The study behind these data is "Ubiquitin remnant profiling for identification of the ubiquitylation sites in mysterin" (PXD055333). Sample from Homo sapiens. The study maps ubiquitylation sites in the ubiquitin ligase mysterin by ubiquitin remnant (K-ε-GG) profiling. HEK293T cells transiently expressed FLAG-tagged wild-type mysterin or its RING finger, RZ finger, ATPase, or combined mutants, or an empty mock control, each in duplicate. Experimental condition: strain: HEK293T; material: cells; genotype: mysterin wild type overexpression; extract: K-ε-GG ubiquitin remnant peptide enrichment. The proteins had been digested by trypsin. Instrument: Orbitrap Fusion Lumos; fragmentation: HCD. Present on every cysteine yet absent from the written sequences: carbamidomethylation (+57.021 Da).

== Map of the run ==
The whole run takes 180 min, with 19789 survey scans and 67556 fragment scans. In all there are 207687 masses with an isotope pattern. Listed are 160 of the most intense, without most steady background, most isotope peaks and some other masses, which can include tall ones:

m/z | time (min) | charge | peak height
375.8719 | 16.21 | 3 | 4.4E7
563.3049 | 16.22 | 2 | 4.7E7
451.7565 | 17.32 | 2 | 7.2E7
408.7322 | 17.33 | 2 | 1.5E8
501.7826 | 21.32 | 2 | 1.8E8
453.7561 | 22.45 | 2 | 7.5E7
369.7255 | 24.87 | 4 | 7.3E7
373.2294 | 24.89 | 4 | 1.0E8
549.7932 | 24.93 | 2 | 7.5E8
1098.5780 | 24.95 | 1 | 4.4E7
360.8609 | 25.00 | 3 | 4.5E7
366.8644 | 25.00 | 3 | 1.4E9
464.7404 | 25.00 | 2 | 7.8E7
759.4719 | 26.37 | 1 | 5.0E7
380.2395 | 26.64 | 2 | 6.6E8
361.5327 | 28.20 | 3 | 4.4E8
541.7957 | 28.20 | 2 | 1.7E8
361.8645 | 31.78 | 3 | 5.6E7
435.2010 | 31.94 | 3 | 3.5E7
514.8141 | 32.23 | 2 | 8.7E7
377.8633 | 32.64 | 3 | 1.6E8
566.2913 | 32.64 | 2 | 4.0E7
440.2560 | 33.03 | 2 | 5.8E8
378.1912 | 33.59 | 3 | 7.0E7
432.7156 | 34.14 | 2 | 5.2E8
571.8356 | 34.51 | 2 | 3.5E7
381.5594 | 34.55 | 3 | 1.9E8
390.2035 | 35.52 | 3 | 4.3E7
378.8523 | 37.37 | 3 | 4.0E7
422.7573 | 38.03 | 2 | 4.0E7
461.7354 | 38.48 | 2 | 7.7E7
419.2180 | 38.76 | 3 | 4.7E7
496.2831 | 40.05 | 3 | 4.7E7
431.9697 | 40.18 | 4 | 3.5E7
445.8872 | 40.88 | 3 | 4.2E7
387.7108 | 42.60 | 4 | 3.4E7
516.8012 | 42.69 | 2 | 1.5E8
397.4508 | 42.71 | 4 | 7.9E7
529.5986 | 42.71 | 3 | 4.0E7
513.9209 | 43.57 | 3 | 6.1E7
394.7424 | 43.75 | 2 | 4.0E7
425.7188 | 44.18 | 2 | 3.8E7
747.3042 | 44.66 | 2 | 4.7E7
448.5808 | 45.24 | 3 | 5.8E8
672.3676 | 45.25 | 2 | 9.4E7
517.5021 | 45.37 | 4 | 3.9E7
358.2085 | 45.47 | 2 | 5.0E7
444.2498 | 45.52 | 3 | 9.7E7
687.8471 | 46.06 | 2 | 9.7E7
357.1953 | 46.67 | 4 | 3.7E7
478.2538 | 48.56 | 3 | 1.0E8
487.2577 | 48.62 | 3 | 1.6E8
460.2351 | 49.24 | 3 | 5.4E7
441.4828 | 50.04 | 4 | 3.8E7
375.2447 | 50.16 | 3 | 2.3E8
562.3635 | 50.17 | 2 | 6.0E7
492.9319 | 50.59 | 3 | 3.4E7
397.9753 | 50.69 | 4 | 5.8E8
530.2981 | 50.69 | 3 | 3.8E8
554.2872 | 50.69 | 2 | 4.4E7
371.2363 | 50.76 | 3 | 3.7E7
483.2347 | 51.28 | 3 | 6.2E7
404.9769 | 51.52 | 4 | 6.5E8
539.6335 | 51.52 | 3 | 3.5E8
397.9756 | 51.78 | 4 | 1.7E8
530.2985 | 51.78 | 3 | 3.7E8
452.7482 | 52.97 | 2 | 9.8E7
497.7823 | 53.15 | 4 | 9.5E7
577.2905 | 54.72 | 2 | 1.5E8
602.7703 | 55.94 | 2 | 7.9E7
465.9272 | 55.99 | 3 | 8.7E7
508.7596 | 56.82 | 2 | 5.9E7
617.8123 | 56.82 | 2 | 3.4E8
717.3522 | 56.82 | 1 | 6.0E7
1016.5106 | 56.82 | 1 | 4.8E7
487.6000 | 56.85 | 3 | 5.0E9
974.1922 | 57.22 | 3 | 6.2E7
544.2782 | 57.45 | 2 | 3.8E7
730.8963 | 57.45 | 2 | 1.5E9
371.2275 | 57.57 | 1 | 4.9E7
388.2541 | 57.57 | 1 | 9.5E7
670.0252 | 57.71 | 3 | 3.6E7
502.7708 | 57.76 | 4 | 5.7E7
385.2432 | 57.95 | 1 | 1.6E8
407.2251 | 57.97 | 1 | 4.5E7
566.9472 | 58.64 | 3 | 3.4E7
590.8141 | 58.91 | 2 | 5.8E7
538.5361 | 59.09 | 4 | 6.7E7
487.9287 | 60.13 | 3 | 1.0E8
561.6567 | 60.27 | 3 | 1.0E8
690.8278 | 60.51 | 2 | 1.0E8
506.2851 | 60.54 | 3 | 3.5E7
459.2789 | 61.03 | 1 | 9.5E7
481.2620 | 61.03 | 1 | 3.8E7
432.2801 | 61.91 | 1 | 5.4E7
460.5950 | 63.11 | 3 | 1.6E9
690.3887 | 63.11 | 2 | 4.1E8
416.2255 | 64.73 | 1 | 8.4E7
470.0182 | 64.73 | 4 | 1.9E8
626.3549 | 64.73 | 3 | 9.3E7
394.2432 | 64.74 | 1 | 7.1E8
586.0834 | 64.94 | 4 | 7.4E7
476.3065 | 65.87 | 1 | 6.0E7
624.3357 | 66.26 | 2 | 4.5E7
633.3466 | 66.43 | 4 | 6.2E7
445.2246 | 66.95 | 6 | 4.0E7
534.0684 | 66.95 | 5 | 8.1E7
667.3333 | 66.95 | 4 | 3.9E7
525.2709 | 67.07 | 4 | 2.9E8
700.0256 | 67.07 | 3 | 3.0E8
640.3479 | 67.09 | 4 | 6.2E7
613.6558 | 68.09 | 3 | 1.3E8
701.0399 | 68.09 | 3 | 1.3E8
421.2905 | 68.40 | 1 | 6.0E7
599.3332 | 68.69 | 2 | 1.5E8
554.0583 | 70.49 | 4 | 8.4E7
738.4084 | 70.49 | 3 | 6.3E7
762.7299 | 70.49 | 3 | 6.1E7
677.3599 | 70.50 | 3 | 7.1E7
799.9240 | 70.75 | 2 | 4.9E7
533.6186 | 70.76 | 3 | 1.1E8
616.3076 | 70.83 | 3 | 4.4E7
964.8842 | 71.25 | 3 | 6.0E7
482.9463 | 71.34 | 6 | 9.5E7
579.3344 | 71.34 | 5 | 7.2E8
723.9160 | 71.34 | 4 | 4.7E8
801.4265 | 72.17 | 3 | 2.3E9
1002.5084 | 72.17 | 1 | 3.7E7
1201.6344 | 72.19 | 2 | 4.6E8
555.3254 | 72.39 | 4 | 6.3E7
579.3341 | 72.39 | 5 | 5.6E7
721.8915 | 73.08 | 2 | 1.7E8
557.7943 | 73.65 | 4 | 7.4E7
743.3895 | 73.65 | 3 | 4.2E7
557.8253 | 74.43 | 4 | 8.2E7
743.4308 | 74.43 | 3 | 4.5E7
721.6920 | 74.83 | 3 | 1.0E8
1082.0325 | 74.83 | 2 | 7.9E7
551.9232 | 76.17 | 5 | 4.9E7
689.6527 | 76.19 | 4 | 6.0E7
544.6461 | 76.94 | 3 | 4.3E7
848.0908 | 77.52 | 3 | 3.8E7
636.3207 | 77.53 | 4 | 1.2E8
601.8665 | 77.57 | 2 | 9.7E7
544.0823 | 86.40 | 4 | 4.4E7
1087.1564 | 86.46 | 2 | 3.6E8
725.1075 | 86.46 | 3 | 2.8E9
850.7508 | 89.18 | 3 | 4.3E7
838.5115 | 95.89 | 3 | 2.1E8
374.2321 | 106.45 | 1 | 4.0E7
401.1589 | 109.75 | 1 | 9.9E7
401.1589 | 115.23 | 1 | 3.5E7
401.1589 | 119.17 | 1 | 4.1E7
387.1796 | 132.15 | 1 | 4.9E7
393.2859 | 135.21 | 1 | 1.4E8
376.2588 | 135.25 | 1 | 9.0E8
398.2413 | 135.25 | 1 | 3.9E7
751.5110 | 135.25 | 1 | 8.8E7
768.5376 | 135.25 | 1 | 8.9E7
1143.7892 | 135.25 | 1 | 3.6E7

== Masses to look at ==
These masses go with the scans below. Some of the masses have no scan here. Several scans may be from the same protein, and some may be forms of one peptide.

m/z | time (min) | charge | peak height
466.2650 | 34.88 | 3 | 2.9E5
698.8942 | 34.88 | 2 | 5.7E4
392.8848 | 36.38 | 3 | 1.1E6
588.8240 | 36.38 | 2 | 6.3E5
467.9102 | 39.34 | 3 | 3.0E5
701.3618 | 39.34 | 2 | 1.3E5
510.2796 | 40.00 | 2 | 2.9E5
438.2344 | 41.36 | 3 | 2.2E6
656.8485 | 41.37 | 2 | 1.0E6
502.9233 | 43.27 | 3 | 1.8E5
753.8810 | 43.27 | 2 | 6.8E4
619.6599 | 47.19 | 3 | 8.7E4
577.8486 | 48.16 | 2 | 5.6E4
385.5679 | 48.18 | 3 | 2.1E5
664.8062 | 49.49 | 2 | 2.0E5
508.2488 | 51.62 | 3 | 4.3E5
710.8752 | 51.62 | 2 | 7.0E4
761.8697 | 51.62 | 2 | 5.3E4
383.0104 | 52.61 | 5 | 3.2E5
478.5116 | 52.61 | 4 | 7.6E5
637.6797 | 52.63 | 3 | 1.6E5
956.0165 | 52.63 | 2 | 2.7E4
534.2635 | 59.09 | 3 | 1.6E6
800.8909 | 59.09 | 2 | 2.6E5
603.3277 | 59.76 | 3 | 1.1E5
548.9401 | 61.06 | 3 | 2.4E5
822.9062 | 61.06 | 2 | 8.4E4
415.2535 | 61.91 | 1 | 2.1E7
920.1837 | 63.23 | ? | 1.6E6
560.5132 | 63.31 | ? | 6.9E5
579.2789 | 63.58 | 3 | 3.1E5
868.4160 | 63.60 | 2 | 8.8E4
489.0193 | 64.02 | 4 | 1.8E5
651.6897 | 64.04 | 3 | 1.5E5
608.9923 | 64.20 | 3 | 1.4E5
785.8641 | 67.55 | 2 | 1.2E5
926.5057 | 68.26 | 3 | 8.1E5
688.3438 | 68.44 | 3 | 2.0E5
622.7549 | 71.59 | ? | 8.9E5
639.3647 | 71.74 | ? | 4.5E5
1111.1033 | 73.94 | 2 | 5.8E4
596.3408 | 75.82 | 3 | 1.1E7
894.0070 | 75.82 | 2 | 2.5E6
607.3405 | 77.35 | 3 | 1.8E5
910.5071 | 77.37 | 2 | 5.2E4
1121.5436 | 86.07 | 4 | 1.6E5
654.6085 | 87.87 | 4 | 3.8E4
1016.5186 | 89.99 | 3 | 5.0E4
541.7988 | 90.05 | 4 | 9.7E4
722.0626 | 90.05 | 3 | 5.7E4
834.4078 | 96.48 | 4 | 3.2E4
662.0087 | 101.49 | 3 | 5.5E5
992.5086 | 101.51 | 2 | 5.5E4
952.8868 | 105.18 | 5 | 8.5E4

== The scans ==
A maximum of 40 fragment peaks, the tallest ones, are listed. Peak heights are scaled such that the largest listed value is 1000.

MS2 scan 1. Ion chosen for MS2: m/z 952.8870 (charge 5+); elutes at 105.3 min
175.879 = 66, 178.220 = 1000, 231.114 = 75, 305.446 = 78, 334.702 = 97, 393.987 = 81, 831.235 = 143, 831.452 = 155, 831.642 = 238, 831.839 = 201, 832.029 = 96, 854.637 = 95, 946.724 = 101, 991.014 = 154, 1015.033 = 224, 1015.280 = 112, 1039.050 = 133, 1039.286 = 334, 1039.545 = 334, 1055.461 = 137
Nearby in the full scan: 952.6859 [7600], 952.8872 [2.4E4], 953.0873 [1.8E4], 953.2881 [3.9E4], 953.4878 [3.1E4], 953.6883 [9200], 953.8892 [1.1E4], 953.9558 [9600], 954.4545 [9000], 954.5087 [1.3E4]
Identified fragments: nothing assigned
ID: none found

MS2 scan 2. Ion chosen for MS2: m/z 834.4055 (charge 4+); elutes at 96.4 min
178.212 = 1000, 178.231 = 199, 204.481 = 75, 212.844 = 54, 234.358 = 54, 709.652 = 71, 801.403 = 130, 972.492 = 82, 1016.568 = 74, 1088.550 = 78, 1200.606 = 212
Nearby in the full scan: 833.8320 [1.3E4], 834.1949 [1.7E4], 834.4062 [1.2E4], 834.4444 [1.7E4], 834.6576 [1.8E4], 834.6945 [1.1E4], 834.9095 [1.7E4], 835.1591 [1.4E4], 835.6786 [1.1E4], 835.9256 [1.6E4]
Identified fragments:
1200.61: b9
972.49: b7
ID: K(+114.04)EMEQLVLDKKQEETAVLEEDSADWEK
Conf.: 0.30
Lower-ranked matches: KEMEQLVLDK(+114.04)KQEETAVLEEDSADWEK (confidence 0.15); KEMEQLVLDKK(+114.04)QEETAVLEEDSADWEK (confidence 0.15)
Source protein: Synapse-associated protein 1 (SYAP1, Q96A49), if the peptide is right

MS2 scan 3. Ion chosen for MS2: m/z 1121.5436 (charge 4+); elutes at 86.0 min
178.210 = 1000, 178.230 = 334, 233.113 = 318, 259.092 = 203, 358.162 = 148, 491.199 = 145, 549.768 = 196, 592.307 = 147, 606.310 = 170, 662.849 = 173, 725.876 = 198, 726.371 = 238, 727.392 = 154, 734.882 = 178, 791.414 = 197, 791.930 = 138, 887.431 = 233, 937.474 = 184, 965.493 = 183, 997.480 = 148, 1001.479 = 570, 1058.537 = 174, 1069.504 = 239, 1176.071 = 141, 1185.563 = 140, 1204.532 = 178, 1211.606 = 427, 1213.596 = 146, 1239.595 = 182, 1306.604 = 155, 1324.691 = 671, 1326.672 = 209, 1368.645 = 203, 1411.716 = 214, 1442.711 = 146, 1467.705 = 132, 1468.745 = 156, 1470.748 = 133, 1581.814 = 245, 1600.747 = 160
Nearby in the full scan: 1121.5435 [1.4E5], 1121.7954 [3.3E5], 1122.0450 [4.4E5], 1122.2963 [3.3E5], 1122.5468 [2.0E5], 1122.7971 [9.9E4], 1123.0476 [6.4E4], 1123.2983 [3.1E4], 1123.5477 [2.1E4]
Identified fragments: nothing assigned
ID: unknown

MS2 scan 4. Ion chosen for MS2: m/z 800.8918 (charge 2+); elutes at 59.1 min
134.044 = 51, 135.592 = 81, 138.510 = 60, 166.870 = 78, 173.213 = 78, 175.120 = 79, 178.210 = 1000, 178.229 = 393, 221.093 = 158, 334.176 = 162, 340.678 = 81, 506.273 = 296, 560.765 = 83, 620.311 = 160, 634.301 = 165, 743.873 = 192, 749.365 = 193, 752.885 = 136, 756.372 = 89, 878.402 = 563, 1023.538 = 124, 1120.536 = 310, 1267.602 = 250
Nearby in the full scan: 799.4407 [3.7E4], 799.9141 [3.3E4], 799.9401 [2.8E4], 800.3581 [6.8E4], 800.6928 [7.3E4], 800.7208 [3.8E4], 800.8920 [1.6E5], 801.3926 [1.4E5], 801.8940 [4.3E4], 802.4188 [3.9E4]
Identified fragments:
878.40: y7
1120.54: y8
506.27: y4
1267.60: y9
749.37: y6
634.30: y9²⁺
334.18: b3
620.31: y5
221.09: b2
560.77: y8²⁺
175.12: y1
ID: YGLFK(+114.04)EENPYAR
Conf.: 0.99
Source protein: Pituitary tumor-transforming gene 1 protein-interacting protein (PTTG1IP, P53801)

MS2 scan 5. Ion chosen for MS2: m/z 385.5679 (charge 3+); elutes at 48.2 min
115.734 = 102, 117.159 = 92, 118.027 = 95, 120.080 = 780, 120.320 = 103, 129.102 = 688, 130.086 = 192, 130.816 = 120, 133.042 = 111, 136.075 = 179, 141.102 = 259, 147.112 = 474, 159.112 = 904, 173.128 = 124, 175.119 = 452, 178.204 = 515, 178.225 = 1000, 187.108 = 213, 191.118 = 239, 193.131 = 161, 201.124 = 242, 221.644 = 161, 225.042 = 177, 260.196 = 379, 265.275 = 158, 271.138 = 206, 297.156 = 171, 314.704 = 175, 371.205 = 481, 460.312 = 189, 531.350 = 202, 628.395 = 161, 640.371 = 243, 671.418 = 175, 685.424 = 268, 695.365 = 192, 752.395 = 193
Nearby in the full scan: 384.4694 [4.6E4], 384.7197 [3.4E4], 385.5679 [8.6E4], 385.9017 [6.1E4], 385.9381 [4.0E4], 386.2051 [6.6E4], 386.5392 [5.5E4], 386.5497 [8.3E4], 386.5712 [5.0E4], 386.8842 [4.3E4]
Identified fragments:
129.10: y1-H2O
371.21: b3
147.11: y1
260.20: y2
685.42: y7
531.35: y5
130.09: y1-NH3
460.31: y4
314.70: y6²⁺
628.40: y6
ID: GK(+114.04)AVGPASILK
Conf.: 0.99
Source protein: Zinc finger Ran-binding domain-containing protein 2 (ZRANB2, O95218)

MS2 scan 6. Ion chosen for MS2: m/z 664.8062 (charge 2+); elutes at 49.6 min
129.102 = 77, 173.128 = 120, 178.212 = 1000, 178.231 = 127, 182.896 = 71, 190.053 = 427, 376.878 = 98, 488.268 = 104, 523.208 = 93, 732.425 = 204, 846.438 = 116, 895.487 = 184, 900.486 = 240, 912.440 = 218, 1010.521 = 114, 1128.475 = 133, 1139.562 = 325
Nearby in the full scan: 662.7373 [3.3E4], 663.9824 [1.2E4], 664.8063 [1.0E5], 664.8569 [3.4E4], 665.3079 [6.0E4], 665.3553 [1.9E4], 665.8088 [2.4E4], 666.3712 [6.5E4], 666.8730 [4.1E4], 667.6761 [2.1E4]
Identified fragments:
190.05: b1
1139.56: y8
732.43: y5
895.49: y6
1010.52: y7
129.10: y1-H2O
ID: (+42.01)-M(+15.99)EDYTK(+114.04)IEK
Conf.: 0.85
Lower-ranked matches: (+42.01)-M(+15.99)EDYTKIEK(+114.04) (confidence 0.10)
Source protein: Cyclin-dependent kinase 1 (CDK1, P06493)

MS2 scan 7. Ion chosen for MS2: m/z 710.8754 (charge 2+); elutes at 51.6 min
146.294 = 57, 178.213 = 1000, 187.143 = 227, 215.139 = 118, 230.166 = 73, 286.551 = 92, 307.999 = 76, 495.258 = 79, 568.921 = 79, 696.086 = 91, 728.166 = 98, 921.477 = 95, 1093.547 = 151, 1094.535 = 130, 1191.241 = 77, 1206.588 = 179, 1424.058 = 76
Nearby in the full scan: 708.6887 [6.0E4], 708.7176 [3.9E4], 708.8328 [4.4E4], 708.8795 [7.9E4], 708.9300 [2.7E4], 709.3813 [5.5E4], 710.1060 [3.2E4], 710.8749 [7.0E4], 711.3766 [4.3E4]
Identified fragments:
187.14: a2
1206.59: y9
1093.55: y8
215.14: b2
921.48: y6
ID: TIIGDFQK(+114.04)EQK
Conf.: 0.80
Lower-ranked matches: TIIGDFQKEQK(+114.04) (confidence 0.05)
Source protein: Synapse-associated protein 1 (SYAP1, Q96A49)

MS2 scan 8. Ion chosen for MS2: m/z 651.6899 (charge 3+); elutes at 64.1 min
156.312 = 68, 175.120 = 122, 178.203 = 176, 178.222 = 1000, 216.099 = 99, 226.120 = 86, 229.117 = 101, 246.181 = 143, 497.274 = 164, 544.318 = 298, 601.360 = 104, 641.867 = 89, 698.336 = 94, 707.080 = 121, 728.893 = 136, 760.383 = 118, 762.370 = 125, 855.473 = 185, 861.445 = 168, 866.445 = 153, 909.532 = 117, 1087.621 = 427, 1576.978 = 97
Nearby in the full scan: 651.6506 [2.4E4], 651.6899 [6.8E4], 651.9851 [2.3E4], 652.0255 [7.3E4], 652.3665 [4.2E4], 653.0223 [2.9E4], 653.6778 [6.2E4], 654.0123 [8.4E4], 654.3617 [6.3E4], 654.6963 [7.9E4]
Identified fragments:
1087.62: y8
544.32: y8²⁺
855.47: y15²⁺
497.27: b5
866.45: b9
728.89: y12²⁺
175.12: y1
601.36: y5
226.12: b2-H2O
ID: KDPGVPNSAPFK(+114.04)EALLR
Conf.: 0.90
Source protein: Guanine nucleotide-binding protein-like 3 (GNL3, Q9BVP2)

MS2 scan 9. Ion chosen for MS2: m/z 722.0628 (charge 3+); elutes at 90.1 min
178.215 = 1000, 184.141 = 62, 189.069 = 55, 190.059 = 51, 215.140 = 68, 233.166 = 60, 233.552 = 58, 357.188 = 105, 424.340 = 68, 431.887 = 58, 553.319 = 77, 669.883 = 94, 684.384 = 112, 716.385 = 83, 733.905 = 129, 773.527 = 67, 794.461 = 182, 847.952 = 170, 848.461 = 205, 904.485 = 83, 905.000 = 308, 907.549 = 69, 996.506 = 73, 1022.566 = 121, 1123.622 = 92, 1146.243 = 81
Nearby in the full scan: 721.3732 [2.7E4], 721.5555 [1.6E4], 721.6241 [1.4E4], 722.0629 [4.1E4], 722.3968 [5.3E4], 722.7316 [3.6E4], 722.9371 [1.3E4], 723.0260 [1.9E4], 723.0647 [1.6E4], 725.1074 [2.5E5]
Identified fragments:
848.46: y14²⁺+i
794.46: y6
847.95: y14²⁺
733.91: y12²⁺
1022.57: y8
357.19: b2
1123.62: y9
716.39: precursor-NH3³⁺
904.49: y15²⁺
553.32: y4
907.55: y7
ID: NK(+114.04)LDLETLTDILQHQIR
Conf.: 0.99
Source protein: Arylamine N-acetyltransferase 1 (NAT1, P18440)

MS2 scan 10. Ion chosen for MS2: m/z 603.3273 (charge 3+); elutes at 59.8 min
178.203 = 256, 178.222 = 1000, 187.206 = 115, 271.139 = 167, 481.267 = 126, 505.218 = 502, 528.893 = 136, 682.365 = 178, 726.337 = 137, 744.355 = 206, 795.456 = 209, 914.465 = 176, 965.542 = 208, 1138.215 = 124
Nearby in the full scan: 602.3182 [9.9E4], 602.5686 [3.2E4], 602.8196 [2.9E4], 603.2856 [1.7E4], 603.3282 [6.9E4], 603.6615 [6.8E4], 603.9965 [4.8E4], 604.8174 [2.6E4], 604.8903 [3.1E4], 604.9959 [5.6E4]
Identified fragments:
795.46: y7
965.54: y9
744.36: b6
682.37: y6
914.47: b8
726.34: b6-H2O
ID: SK(+114.04)VDEAVAVLQAHQAK
Conf.: 0.90
Source protein: Polyadenylate-binding protein 1 (PABPC1, P11940) (or a close relative)

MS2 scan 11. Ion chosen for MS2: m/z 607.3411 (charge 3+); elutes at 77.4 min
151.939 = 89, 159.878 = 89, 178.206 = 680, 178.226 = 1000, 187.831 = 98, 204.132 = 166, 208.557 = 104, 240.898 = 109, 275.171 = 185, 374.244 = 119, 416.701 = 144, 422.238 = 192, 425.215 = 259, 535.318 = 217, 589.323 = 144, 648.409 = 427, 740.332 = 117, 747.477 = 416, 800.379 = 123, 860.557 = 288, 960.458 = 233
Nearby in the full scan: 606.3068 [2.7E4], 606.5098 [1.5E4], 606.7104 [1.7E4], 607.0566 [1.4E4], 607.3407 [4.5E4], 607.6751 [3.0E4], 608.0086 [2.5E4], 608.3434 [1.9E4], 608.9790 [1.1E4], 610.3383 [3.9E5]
Identified fragments:
648.41: y6
747.48: y7
860.56: y8
960.46: b7
535.32: y5
422.24: y4
275.17: y3
204.13: y2
416.70: b6²⁺
374.24: y7²⁺
ID: FK(+114.04)AQQDQLVLIFAGK
Conf.: 0.99
Source protein: Ubiquilin-4 (UBQLN4, Q9NRR5)

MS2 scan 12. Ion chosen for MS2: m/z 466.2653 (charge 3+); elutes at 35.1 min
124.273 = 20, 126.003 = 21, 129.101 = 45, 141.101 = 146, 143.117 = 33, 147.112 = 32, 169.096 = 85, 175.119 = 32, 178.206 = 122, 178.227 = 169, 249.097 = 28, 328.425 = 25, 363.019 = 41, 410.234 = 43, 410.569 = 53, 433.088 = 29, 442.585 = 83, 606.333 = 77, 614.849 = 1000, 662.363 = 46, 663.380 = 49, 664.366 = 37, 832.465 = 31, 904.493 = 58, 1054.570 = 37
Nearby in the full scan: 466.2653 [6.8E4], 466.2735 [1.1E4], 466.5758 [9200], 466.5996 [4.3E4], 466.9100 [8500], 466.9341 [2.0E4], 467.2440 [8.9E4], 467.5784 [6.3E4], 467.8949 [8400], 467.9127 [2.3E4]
Identified fragments:
614.85: y10²⁺
141.10: a2
169.10: b2
442.59: y11³⁺
606.33: y10-NH3²⁺
904.49: y7
410.57: y10³⁺+i
663.38: y11²⁺
410.23: y10³⁺
175.12: y1
ID: APPARPVK(+114.04)GAYR
Conf.: 0.90
Source protein: KH domain-containing, RNA-binding, signal transduction-associated protein 1 (KHDRBS1, Q07666)

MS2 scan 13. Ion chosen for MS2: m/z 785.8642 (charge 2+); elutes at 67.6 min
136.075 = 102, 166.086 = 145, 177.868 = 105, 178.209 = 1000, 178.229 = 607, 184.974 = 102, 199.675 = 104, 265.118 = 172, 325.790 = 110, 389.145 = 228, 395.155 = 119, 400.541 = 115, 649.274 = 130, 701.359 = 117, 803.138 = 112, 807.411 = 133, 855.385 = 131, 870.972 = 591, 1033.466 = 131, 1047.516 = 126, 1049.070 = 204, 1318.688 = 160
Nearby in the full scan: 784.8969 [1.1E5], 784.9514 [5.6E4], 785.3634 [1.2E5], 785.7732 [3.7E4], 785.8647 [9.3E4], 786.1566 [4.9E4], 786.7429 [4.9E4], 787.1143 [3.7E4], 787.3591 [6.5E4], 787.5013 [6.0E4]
Identified fragments: nothing assigned
ID: unidentified

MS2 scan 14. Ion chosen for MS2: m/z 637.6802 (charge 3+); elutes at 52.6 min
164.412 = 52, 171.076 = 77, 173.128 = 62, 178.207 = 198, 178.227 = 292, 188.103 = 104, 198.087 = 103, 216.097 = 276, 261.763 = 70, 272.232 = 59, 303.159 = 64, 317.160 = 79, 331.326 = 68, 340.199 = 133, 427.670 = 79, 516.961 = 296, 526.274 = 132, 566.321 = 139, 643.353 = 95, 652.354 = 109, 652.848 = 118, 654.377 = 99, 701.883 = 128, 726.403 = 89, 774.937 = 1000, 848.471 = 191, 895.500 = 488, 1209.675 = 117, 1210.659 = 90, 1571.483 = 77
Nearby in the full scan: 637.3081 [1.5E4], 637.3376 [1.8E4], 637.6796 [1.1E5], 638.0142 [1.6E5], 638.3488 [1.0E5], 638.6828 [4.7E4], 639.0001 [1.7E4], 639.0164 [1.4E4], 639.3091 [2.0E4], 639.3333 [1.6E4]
Identified fragments:
774.94: y13²⁺
895.50: y9
516.96: y13³⁺
216.10: b2
848.47: y14²⁺
340.20: internal PK(+114.04)
526.27: internal PK(+114.04)W
1209.68: y11
188.10: a2
198.09: b2-H2O
654.38: internal PK(+114.04)WK
ID: NTFPK(+114.04)WKPGSLASHVK
Conf.: 0.85
Lower-ranked matches: NTFPKWK(+114.04)PGSLASHVK (confidence 0.05)
Source protein: Cyclin-dependent kinase 1 (CDK1, P06493)

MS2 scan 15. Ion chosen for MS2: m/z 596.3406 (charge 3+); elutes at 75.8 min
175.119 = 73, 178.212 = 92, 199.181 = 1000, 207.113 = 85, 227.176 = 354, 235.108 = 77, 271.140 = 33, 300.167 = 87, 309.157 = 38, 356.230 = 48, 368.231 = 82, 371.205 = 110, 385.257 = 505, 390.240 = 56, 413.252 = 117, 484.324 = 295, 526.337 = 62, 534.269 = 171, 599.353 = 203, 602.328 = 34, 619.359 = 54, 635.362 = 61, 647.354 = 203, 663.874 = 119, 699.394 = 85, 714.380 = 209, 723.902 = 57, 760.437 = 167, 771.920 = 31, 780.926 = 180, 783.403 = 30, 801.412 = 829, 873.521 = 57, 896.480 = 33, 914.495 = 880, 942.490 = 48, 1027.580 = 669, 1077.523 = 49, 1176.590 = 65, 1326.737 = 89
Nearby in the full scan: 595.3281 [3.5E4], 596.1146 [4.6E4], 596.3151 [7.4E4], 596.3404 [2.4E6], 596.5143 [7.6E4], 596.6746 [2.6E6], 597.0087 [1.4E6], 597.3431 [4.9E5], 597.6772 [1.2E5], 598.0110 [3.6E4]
Identified fragments:
199.18: a2
914.50: y8
801.41: y7
1027.58: y9
385.26: y3
227.18: b2
484.32: y4
714.38: y6
599.35: y5
780.93: y13²⁺
534.27: internal YAGK(+114.04)
760.44: b6
663.87: y11²⁺
413.25: internal GK(+114.04)I
371.21: internal AGK(+114.04)
1326.74: y11
300.17: internal GK(+114.04)
699.39: y12²⁺
207.11: internal YA-CO
368.23: y3-NH3
235.11: internal YA
175.12: y1
526.34: internal GK(+114.04)IL
635.36: y10²⁺
873.52: b7
390.24: b3
356.23: internal K(+114.04)I
896.48: y8-H2O
771.92: y13-H2O²⁺
783.40: y7-H2O
ID: LIYAGK(+114.04)ILSDDVPIR
Conf.: 0.99
Source protein: UV excision repair protein RAD23 homolog A (RAD23A, P54725)

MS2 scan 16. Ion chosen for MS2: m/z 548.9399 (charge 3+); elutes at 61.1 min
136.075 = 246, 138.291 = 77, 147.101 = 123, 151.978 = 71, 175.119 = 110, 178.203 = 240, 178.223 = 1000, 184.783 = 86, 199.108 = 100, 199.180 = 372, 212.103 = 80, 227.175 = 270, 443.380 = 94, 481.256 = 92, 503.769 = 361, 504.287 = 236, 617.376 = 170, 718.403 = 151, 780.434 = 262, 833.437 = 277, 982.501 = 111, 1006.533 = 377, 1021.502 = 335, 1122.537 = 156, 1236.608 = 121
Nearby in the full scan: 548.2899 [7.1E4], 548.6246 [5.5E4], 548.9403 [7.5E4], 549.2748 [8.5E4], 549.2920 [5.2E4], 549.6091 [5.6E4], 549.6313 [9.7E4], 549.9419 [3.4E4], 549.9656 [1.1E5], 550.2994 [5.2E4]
Identified fragments:
1006.53: y7
503.77: y7²⁺
780.43: y5
136.08: immonium Y
504.29: y3
617.38: y4
175.12: y1
ID: SGVYTMPEYLSK(+114.04)R
Conf.: 0.90
Source protein: Sodium/myo-inositol cotransporter (SLC5A3, P53794)

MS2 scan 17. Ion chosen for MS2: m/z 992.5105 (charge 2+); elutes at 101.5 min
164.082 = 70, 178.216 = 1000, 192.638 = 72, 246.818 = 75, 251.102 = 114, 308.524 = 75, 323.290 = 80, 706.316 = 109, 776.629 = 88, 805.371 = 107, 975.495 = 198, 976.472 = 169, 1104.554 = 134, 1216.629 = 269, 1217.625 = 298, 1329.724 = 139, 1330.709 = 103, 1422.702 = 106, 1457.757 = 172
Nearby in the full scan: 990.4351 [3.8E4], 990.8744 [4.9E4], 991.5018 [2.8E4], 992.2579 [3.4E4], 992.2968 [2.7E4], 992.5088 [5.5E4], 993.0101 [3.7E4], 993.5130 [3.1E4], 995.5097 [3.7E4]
Identified fragments:
1217.63: y10+i
1216.63: y10
975.50: y8
1457.76: y12
1329.72: y11
251.10: b2
706.32: y5
805.37: y6
ID: SYLYQILQGIVFCHSR
Conf.: 0.90
Source protein: Cyclin-dependent kinase 1 (CDK1, P06493)

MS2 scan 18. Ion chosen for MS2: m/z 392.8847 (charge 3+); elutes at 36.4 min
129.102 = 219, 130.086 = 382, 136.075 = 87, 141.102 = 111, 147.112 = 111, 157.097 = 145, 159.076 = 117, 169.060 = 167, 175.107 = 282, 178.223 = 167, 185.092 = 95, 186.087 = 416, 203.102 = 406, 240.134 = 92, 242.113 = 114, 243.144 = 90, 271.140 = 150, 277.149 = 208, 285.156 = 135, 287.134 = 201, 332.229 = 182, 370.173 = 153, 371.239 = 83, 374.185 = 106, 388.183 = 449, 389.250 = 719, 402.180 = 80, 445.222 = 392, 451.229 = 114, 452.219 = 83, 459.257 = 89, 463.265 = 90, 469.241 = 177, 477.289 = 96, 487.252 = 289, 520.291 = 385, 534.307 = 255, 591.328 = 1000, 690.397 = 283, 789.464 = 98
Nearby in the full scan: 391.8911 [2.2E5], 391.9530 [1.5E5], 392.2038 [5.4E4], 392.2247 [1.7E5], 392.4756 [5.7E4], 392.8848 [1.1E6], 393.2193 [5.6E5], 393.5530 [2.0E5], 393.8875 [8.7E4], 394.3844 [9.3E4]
Identified fragments:
591.33: y4
389.25: y2
388.18: b4
186.09: internal GQ
203.10: b2
445.22: internal AMK(+114.04)
520.29: y3
130.09: y1-NH3
487.25: b5
690.40: y5
175.11: a2
129.10: y1-H2O
287.13: internal TGQ
469.24: b5-H2O
370.17: b4-H2O
285.16: internal GQV
159.08: internal TG
242.11: b3-H2O
147.11: y1
374.19: internal MK(+114.04)
789.46: y6
185.09: b2-H2O
459.26: a5
371.24: y2-H2O
ID: TTGQVVAMK(+114.04)K
Conf.: 0.99
Source protein: Cyclin-dependent kinase 1 (CDK1, P06493)

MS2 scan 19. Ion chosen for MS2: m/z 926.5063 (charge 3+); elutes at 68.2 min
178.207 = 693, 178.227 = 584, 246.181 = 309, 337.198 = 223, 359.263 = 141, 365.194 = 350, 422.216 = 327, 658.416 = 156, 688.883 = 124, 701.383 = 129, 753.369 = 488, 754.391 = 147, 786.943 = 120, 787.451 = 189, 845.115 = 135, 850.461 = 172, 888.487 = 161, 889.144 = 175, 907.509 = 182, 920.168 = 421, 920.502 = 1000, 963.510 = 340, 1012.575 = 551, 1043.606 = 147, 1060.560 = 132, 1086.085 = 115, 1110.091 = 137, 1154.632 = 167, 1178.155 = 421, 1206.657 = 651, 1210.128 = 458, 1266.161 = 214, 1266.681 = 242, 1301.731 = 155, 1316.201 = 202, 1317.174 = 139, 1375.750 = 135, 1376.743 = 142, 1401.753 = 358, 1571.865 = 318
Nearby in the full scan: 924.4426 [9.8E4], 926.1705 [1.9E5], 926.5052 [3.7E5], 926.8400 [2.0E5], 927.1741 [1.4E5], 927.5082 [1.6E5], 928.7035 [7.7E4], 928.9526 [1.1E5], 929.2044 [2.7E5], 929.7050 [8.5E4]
Identified fragments:
920.50: precursor-H2O³⁺
1210.13: b22²⁺
1401.75: b13
246.18: y2
1266.68: b23²⁺
1316.20: b24²⁺
787.45: y14-NH3²⁺
1376.74: y12
359.26: y3
701.38: b13²⁺
688.88: y12²⁺
786.94: y14-H2O²⁺
ID: QNSKTAKNAFPTLSPM(+15.99)VVM(+15.99)KNVLVK
Conf.: 0.60
Source protein: CLOCK-interacting pacemaker (CIPC, Q9C0C6), if the peptide is right

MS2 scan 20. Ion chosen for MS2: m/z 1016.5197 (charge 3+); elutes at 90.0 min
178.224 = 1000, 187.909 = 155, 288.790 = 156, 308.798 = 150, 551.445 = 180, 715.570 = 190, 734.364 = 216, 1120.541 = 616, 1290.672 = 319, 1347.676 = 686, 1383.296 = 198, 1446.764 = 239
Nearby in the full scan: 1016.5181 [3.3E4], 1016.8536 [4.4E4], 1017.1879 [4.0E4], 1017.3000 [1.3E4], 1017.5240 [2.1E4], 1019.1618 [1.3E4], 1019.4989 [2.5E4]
Identified fragments:
1347.68: y13
1120.54: y10
1290.67: y12
1446.76: y14
734.36: y6
ID: LDPPEDK(+114.04)TITTLYVGGLGDTITETDLR
Conf.: 0.60
Source protein: Pre-mRNA-splicing factor RBM22 (RBM22, Q9NW64), if the peptide is right

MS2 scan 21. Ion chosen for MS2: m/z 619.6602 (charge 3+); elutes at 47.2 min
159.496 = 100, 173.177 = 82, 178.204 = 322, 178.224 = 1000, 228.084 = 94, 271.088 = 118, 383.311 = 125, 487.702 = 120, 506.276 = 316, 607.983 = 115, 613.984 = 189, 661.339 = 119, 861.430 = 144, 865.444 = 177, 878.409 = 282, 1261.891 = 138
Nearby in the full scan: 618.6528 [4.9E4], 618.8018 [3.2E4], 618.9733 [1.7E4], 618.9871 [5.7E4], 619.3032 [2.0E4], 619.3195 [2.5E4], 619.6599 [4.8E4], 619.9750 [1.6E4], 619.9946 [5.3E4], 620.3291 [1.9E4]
Identified fragments:
506.28: y4
878.41: y7
613.98: precursor-NH3³⁺
ID: K(+114.04)KYGLFKEENPYAR
Conf.: 0.30
Lower-ranked matches: KKYGLFK(+114.04)EENPYAR (confidence 0.15); KK(+114.04)YGLFKEENPYAR (confidence 0.10)
Source protein: Pituitary tumor-transforming gene 1 protein-interacting protein (PTTG1IP, P53801), if the peptide is right

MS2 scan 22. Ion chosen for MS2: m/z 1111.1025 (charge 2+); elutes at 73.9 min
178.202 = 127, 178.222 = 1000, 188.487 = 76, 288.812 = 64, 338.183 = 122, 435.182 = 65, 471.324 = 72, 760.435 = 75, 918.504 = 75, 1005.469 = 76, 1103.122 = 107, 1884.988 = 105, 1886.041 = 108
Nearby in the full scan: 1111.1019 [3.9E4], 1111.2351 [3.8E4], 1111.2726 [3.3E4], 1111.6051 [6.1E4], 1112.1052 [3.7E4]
Identified fragments:
338.18: y2
760.44: b6
918.50: y7
ID: LIYAGK(+114.04)ILSDDVPIRDYR
Conf.: 0.60
Source protein: UV excision repair protein RAD23 homolog A (RAD23A, P54725), if the peptide is right

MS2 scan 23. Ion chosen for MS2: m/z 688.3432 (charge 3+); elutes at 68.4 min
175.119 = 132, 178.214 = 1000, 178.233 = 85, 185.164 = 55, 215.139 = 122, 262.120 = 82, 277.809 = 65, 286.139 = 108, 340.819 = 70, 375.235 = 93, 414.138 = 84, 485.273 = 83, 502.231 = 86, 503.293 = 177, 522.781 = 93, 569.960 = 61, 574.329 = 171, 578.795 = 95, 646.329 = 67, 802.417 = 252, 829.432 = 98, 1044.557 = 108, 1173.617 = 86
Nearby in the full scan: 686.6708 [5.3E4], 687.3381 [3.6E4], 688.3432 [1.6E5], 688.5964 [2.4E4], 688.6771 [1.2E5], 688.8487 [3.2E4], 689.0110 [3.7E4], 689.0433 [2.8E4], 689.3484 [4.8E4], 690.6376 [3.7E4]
Identified fragments:
802.42: y7
503.29: y4
574.33: y5
175.12: y1
1044.56: y8
829.43: y13²⁺
578.80: y9-NH3²⁺
375.24: y3
522.78: y8²⁺
502.23: b5-NH3
485.27: internal LEK(+114.04)
262.12: internal FN
ID: SGFNLEELEK(+114.04)NNAQSIR
Conf.: 0.99
Source protein: Guanine nucleotide-binding protein-like 3 (GNL3, Q9BVP2)

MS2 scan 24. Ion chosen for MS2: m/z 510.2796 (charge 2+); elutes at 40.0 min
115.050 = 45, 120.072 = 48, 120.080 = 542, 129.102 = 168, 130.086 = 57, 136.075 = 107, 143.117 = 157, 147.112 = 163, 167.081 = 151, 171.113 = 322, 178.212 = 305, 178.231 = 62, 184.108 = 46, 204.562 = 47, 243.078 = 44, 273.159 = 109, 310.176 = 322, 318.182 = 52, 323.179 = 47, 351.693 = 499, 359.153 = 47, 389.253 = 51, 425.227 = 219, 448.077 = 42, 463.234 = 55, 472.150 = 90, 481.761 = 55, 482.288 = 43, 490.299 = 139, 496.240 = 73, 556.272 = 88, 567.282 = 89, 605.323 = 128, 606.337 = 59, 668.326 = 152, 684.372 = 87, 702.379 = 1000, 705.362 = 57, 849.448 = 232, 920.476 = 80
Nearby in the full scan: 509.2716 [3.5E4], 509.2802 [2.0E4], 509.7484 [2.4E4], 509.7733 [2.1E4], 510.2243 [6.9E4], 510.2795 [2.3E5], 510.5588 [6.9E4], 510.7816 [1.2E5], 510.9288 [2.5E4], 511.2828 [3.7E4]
Identified fragments:
702.38: y5
120.08: immonium F
351.69: y5²⁺
171.11: b2
849.45: y6
425.23: y6²⁺
129.10: y1-H2O
147.11: y1
143.12: a2
490.30: y3
605.32: y4
556.27: internal PDTK(+114.04)
684.37: y5-H2O
920.48: y7
130.09: y1-NH3
318.18: b3
389.25: y2
ID: VAFPDTK(+114.04)K
Conf.: 0.99
Source protein: Alpha/beta hydrolase domain-containing protein 17B (ABHD17B, Q5VST6) (or a close relative)

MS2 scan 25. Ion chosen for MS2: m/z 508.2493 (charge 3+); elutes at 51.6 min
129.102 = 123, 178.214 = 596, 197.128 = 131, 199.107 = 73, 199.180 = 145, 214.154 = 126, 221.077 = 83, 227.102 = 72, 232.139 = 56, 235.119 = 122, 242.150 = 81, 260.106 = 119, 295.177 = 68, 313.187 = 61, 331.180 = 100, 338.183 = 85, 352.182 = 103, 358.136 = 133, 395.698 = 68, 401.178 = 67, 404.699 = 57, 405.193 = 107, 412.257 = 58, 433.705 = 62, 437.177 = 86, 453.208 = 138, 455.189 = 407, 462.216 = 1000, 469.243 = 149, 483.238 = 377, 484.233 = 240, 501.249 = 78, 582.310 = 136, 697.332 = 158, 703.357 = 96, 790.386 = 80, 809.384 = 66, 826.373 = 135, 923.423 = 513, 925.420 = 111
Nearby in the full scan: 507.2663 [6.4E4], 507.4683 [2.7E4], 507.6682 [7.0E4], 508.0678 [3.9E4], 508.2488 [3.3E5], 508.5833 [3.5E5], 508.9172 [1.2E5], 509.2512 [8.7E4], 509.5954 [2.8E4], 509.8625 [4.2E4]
Identified fragments:
462.22: y7²⁺
923.42: y7
455.19: y4
483.24: b5-H2O
697.33: y5
469.24: internal PEK(+114.04)
453.21: y7-H2O²⁺
582.31: b6-H2O
826.37: y6
358.14: y3
197.13: internal VP
214.15: a2
235.12: internal PH
260.11: internal AMG
703.36: internal PEK(+114.04)PH
437.18: y4-H2O
221.08: y2
242.15: b2
790.39: internal PEK(+114.04)PHS
501.25: b5
199.11: internal PE-CO
227.10: internal PE
295.18: b3-H2O
809.38: b8-NH3
313.19: b3
ID: QLAMGVPEK(+114.04)PHSD
Conf.: 0.99
Source protein: Insulin-induced gene 1 protein (INSIG1, O15503)

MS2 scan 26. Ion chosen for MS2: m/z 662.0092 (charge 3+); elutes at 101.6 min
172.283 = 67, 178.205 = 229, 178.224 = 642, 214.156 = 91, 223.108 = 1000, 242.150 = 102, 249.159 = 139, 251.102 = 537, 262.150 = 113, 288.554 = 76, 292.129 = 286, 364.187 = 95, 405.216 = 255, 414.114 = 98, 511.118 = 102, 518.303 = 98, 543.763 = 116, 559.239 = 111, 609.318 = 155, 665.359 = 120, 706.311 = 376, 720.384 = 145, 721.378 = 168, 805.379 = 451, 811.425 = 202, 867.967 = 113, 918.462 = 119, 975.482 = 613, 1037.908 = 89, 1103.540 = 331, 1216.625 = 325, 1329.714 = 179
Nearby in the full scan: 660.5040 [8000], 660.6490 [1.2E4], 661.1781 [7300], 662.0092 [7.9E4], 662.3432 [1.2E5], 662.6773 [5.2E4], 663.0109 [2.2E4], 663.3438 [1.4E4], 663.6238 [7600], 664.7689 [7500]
Same neutral mass as scan 17, in a different charge state and at about the same time. Recurring here: scan 17's b2, y5, y6, y8, y10 and y11.
Identified fragments:
223.11: a2
975.48: y8
251.10: b2
805.38: y6
706.31: y5
1103.54: y9
1216.63: y10
292.13: internal YQ
405.22: internal LYQ
1329.71: y11
720.38: y12-H2O²⁺
665.36: y11²⁺
918.46: y7
543.76: y9-NH3²⁺
262.15: y2
559.24: y4
242.15: internal QI
364.19: b3
214.16: internal QI-CO
ID: SYLYQILQGIVFCHSR
Conf.: 0.99
Source protein: Cyclin-dependent kinase 1 (CDK1, P06493)

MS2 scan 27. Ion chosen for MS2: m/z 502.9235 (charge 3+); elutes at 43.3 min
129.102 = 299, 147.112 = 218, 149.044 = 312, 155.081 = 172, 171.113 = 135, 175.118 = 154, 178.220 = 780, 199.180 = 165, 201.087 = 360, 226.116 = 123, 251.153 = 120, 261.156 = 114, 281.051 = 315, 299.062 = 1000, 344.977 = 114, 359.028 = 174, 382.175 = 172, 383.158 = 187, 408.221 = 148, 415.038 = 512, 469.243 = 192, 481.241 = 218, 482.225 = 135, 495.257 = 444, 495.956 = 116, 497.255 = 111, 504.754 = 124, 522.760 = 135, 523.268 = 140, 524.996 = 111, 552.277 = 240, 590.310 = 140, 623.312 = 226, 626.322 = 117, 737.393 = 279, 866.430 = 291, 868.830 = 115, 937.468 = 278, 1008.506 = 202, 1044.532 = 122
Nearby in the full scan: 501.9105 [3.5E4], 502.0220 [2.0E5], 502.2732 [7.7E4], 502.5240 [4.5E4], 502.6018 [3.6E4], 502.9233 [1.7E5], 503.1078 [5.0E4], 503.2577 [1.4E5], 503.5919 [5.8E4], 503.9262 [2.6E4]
Identified fragments:
495.26: y4
129.10: y1-H2O
866.43: y6
737.39: y5
937.47: y7
552.28: b6-H2O
623.31: b7-H2O
481.24: b5-H2O
147.11: y1
1008.51: y8
469.24: y7²⁺
383.16: b4-NH3
382.18: b4-H2O
408.22: y3
482.23: b5-NH3
504.75: y8²⁺
261.16: y2
497.26: precursor-NH3³⁺
ID: QAAEVAAEK(+114.04)SFNK
Conf.: 0.99
Source protein: Pre-mRNA-splicing factor RBM22 (RBM22, Q9NW64)

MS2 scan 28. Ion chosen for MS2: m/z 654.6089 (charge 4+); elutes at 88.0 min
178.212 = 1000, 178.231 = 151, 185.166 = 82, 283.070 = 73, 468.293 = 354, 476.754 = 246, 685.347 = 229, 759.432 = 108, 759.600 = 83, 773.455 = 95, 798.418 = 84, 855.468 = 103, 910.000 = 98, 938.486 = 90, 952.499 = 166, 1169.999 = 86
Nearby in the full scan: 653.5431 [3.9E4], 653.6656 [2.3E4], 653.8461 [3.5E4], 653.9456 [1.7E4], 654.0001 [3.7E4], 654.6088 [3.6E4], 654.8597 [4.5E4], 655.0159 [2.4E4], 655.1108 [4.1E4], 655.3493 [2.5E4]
Identified fragments:
468.29: y4
476.75: y9²⁺
685.35: y6
952.50: y9
798.42: y7
ID: K(+114.04)YSNKLQILNSIFPGIGCPVPR
Conf.: 0.40
Lower-ranked matches: KYSNK(+114.04)LQILNSIFPGIGCPVPR (confidence 0.15)
Source protein: E3 ubiquitin-protein ligase MARCHF5 (MARCHF5, Q9NX47), if the peptide is right

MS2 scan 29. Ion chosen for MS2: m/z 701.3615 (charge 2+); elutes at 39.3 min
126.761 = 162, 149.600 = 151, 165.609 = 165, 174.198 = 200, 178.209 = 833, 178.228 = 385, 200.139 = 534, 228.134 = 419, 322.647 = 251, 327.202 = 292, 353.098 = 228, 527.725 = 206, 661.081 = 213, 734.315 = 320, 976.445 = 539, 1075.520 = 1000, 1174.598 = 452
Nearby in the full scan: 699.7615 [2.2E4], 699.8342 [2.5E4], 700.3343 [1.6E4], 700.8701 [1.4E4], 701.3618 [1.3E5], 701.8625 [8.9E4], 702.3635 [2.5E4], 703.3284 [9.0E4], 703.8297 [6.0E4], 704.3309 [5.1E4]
Identified fragments:
1075.52: y8
976.45: y7
200.14: a2
1174.60: y9
228.13: b2
734.32: y6
327.20: b3
ID: NLVVK(+114.04)ENCSPK
Conf.: 0.90
Source protein: Sodium/myo-inositol cotransporter (SLC5A3, P53794)

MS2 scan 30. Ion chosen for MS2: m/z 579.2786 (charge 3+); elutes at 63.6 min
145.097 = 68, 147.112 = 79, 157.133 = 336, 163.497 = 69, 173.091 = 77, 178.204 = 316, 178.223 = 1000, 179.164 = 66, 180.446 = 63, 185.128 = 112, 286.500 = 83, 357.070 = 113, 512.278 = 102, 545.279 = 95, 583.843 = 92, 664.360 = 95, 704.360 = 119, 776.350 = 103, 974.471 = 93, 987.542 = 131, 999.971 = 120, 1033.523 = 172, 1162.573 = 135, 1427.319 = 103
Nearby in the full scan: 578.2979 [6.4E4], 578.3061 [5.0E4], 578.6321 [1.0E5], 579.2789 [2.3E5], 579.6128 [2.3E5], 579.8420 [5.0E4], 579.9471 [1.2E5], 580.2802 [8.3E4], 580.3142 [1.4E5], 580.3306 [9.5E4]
Identified fragments:
157.13: a2
1033.52: y7
1162.57: y8
704.36: y5
185.13: b2
776.35: y11²⁺
147.11: y1
ID: ALEEMESK(+114.04)EWLEK
Conf.: 0.90
Source protein: E3 ubiquitin-protein ligase RNF14 (RNF14, Q9UBS8)

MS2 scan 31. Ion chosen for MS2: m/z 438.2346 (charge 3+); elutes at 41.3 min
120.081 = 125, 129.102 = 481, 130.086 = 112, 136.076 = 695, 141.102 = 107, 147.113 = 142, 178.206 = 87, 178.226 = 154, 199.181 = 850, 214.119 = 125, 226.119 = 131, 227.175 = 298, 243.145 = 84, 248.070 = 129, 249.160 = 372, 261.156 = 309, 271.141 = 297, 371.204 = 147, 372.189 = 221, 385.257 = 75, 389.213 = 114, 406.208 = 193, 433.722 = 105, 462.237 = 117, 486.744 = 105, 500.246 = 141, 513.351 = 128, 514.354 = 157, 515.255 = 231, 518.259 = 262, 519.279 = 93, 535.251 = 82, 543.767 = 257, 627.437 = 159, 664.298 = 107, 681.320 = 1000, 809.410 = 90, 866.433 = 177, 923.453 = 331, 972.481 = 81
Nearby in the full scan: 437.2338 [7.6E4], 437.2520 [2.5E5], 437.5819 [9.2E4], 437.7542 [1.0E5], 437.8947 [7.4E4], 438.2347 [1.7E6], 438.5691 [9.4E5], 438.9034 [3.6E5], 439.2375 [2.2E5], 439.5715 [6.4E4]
Identified fragments:
681.32: y5
199.18: a2
136.08: immonium Y
129.10: y1-H2O
923.45: y6
261.16: y2
227.18: b2
518.26: y4
543.77: y7²⁺
372.19: y3-NH3
406.21: internal YK(+114.04)
371.20: y3-H2O
147.11: y1
500.25: y4-H2O
462.24: y6²⁺
389.21: y3
130.09: y1-NH3
664.30: y5-NH3
243.15: y2-H2O
535.25: y7-NH3²⁺
ID: ILYK(+114.04)YEQNK
Conf.: 0.99
Source protein: Guanine nucleotide-binding protein subunit alpha-11 (GNA11, P29992)

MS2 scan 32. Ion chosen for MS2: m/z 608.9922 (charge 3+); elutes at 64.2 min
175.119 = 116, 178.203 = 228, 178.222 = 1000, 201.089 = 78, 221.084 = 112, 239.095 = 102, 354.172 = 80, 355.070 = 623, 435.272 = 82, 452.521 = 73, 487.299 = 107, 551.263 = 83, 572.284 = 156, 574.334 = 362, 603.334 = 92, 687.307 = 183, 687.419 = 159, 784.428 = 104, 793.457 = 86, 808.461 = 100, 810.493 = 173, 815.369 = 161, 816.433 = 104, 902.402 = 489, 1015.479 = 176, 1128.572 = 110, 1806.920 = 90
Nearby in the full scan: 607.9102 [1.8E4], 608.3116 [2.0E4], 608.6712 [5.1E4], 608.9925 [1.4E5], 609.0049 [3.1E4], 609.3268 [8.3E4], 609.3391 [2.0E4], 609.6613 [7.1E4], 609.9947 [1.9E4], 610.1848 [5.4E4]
Identified fragments:
902.40: y7
687.31: y5
1015.48: y8
810.49: b6
815.37: y6
572.28: y4
175.12: y1
1128.57: y9
793.46: b6-NH3
354.17: b2-NH3
ID: QK(+114.04)QVVILSQDSFYR
Conf.: 0.99
Source protein: Uridine-cytidine kinase 2 (UCK2, Q9BZX2)

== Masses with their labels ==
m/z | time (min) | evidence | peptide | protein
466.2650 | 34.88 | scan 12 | APPARPVK(+114.04)GAYR | KHDRBS1
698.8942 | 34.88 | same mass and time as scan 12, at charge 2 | APPARPVK(+114.04)GAYR | KHDRBS1
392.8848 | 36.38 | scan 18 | TTGQVVAMK(+114.04)K | CDK1
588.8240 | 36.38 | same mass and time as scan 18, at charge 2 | TTGQVVAMK(+114.04)K | CDK1
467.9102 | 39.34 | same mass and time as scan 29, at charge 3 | NLVVK(+114.04)ENCSPK | SLC5A3
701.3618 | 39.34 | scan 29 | NLVVK(+114.04)ENCSPK | SLC5A3
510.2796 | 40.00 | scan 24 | VAFPDTK(+114.04)K | ABHD17B (or a close relative)
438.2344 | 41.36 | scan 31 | ILYK(+114.04)YEQNK | GNA11
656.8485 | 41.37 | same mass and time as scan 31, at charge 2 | ILYK(+114.04)YEQNK | GNA11
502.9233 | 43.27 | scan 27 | QAAEVAAEK(+114.04)SFNK | RBM22
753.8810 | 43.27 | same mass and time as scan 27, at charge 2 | QAAEVAAEK(+114.04)SFNK | RBM22
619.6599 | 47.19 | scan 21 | K(+114.04)KYGLFKEENPYAR (only a guess) | PTTG1IP, if the peptide is right
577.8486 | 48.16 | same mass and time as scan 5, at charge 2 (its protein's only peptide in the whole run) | GK(+114.04)AVGPASILK | ZRANB2 (rests on one peptide)
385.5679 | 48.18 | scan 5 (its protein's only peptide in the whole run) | GK(+114.04)AVGPASILK | ZRANB2 (rests on one peptide)
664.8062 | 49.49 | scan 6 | (+42.01)-M(+15.99)EDYTK(+114.04)IEK (site uncertain) | CDK1
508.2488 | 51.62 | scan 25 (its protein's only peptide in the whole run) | QLAMGVPEK(+114.04)PHSD | INSIG1 (rests on one peptide)
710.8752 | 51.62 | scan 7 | TIIGDFQK(+114.04)EQK (site uncertain) | SYAP1
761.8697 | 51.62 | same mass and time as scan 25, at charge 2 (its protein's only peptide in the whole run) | QLAMGVPEK(+114.04)PHSD | INSIG1 (rests on one peptide)
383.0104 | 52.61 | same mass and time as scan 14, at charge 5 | NTFPK(+114.04)WKPGSLASHVK (site uncertain) | CDK1
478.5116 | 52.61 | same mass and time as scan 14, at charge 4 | NTFPK(+114.04)WKPGSLASHVK (site uncertain) | CDK1
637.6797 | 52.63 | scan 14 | NTFPK(+114.04)WKPGSLASHVK (site uncertain) | CDK1
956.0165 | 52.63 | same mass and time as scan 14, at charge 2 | NTFPK(+114.04)WKPGSLASHVK (site uncertain) | CDK1
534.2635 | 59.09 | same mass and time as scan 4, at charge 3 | YGLFK(+114.04)EENPYAR | PTTG1IP
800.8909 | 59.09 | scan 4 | YGLFK(+114.04)EENPYAR | PTTG1IP
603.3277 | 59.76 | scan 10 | SK(+114.04)VDEAVAVLQAHQAK | PABPC1 (or a close relative)
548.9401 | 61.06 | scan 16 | SGVYTMPEYLSK(+114.04)R | SLC5A3
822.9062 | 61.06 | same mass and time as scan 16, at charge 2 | SGVYTMPEYLSK(+114.04)R | SLC5A3
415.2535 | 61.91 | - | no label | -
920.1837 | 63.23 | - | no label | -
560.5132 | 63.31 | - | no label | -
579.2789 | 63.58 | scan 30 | ALEEMESK(+114.04)EWLEK | RNF14
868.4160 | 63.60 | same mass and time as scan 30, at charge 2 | ALEEMESK(+114.04)EWLEK | RNF14
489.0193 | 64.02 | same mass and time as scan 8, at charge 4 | KDPGVPNSAPFK(+114.04)EALLR | GNL3
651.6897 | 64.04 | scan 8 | KDPGVPNSAPFK(+114.04)EALLR | GNL3
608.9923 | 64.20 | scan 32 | QK(+114.04)QVVILSQDSFYR | UCK2
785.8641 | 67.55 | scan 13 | no label | -
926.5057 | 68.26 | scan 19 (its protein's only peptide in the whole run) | QNSKTAKNAFPTLSPM(+15.99)VVM(+15.99)KNVLVK (uncertain) | CIPC, if the peptide is right (rests on one peptide)
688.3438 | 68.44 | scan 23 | SGFNLEELEK(+114.04)NNAQSIR | GNL3
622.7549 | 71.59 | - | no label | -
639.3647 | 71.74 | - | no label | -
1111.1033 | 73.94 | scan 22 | LIYAGK(+114.04)ILSDDVPIRDYR (uncertain) | RAD23A, if the peptide is right
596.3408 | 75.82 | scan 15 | LIYAGK(+114.04)ILSDDVPIR | RAD23A
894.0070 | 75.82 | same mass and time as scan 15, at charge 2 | LIYAGK(+114.04)ILSDDVPIR | RAD23A
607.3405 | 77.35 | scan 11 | FK(+114.04)AQQDQLVLIFAGK | UBQLN4
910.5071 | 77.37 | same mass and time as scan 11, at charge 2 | FK(+114.04)AQQDQLVLIFAGK | UBQLN4
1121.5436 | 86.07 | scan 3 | no label | -
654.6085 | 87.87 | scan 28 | K(+114.04)YSNKLQILNSIFPGIGCPVPR (only a guess) | MARCHF5, if the peptide is right
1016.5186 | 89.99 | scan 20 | LDPPEDK(+114.04)TITTLYVGGLGDTITETDLR (uncertain) | RBM22, if the peptide is right
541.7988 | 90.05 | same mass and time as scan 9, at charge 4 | NK(+114.04)LDLETLTDILQHQIR | NAT1
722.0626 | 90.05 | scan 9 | NK(+114.04)LDLETLTDILQHQIR | NAT1
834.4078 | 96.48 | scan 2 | K(+114.04)EMEQLVLDKKQEETAVLEEDSADWEK (only a guess) | SYAP1, if the peptide is right
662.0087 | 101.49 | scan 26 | SYLYQILQGIVFCHSR | CDK1
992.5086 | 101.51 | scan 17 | SYLYQILQGIVFCHSR | CDK1
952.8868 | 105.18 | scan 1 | no label | -

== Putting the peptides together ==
- Scans 6, 14, 17, 18 and 26: 4 peptides of Cyclin-dependent kinase 1 (CDK1, P06493). These scans cover residues 1-9, 25-34, 107-122 and 239-254 of its 297 residues.
- Scans 8 and 23: 2 peptides of Guanine nucleotide-binding protein-like 3 (GNL3, Q9BVP2). These scans cover residues 46-62 and 425-441 of its 549 residues.
- Scans 16 and 29: 2 peptides of Sodium/myo-inositol cotransporter (SLC5A3, P53794). These scans cover residues 104-116 and 551-561 of its 718 residues.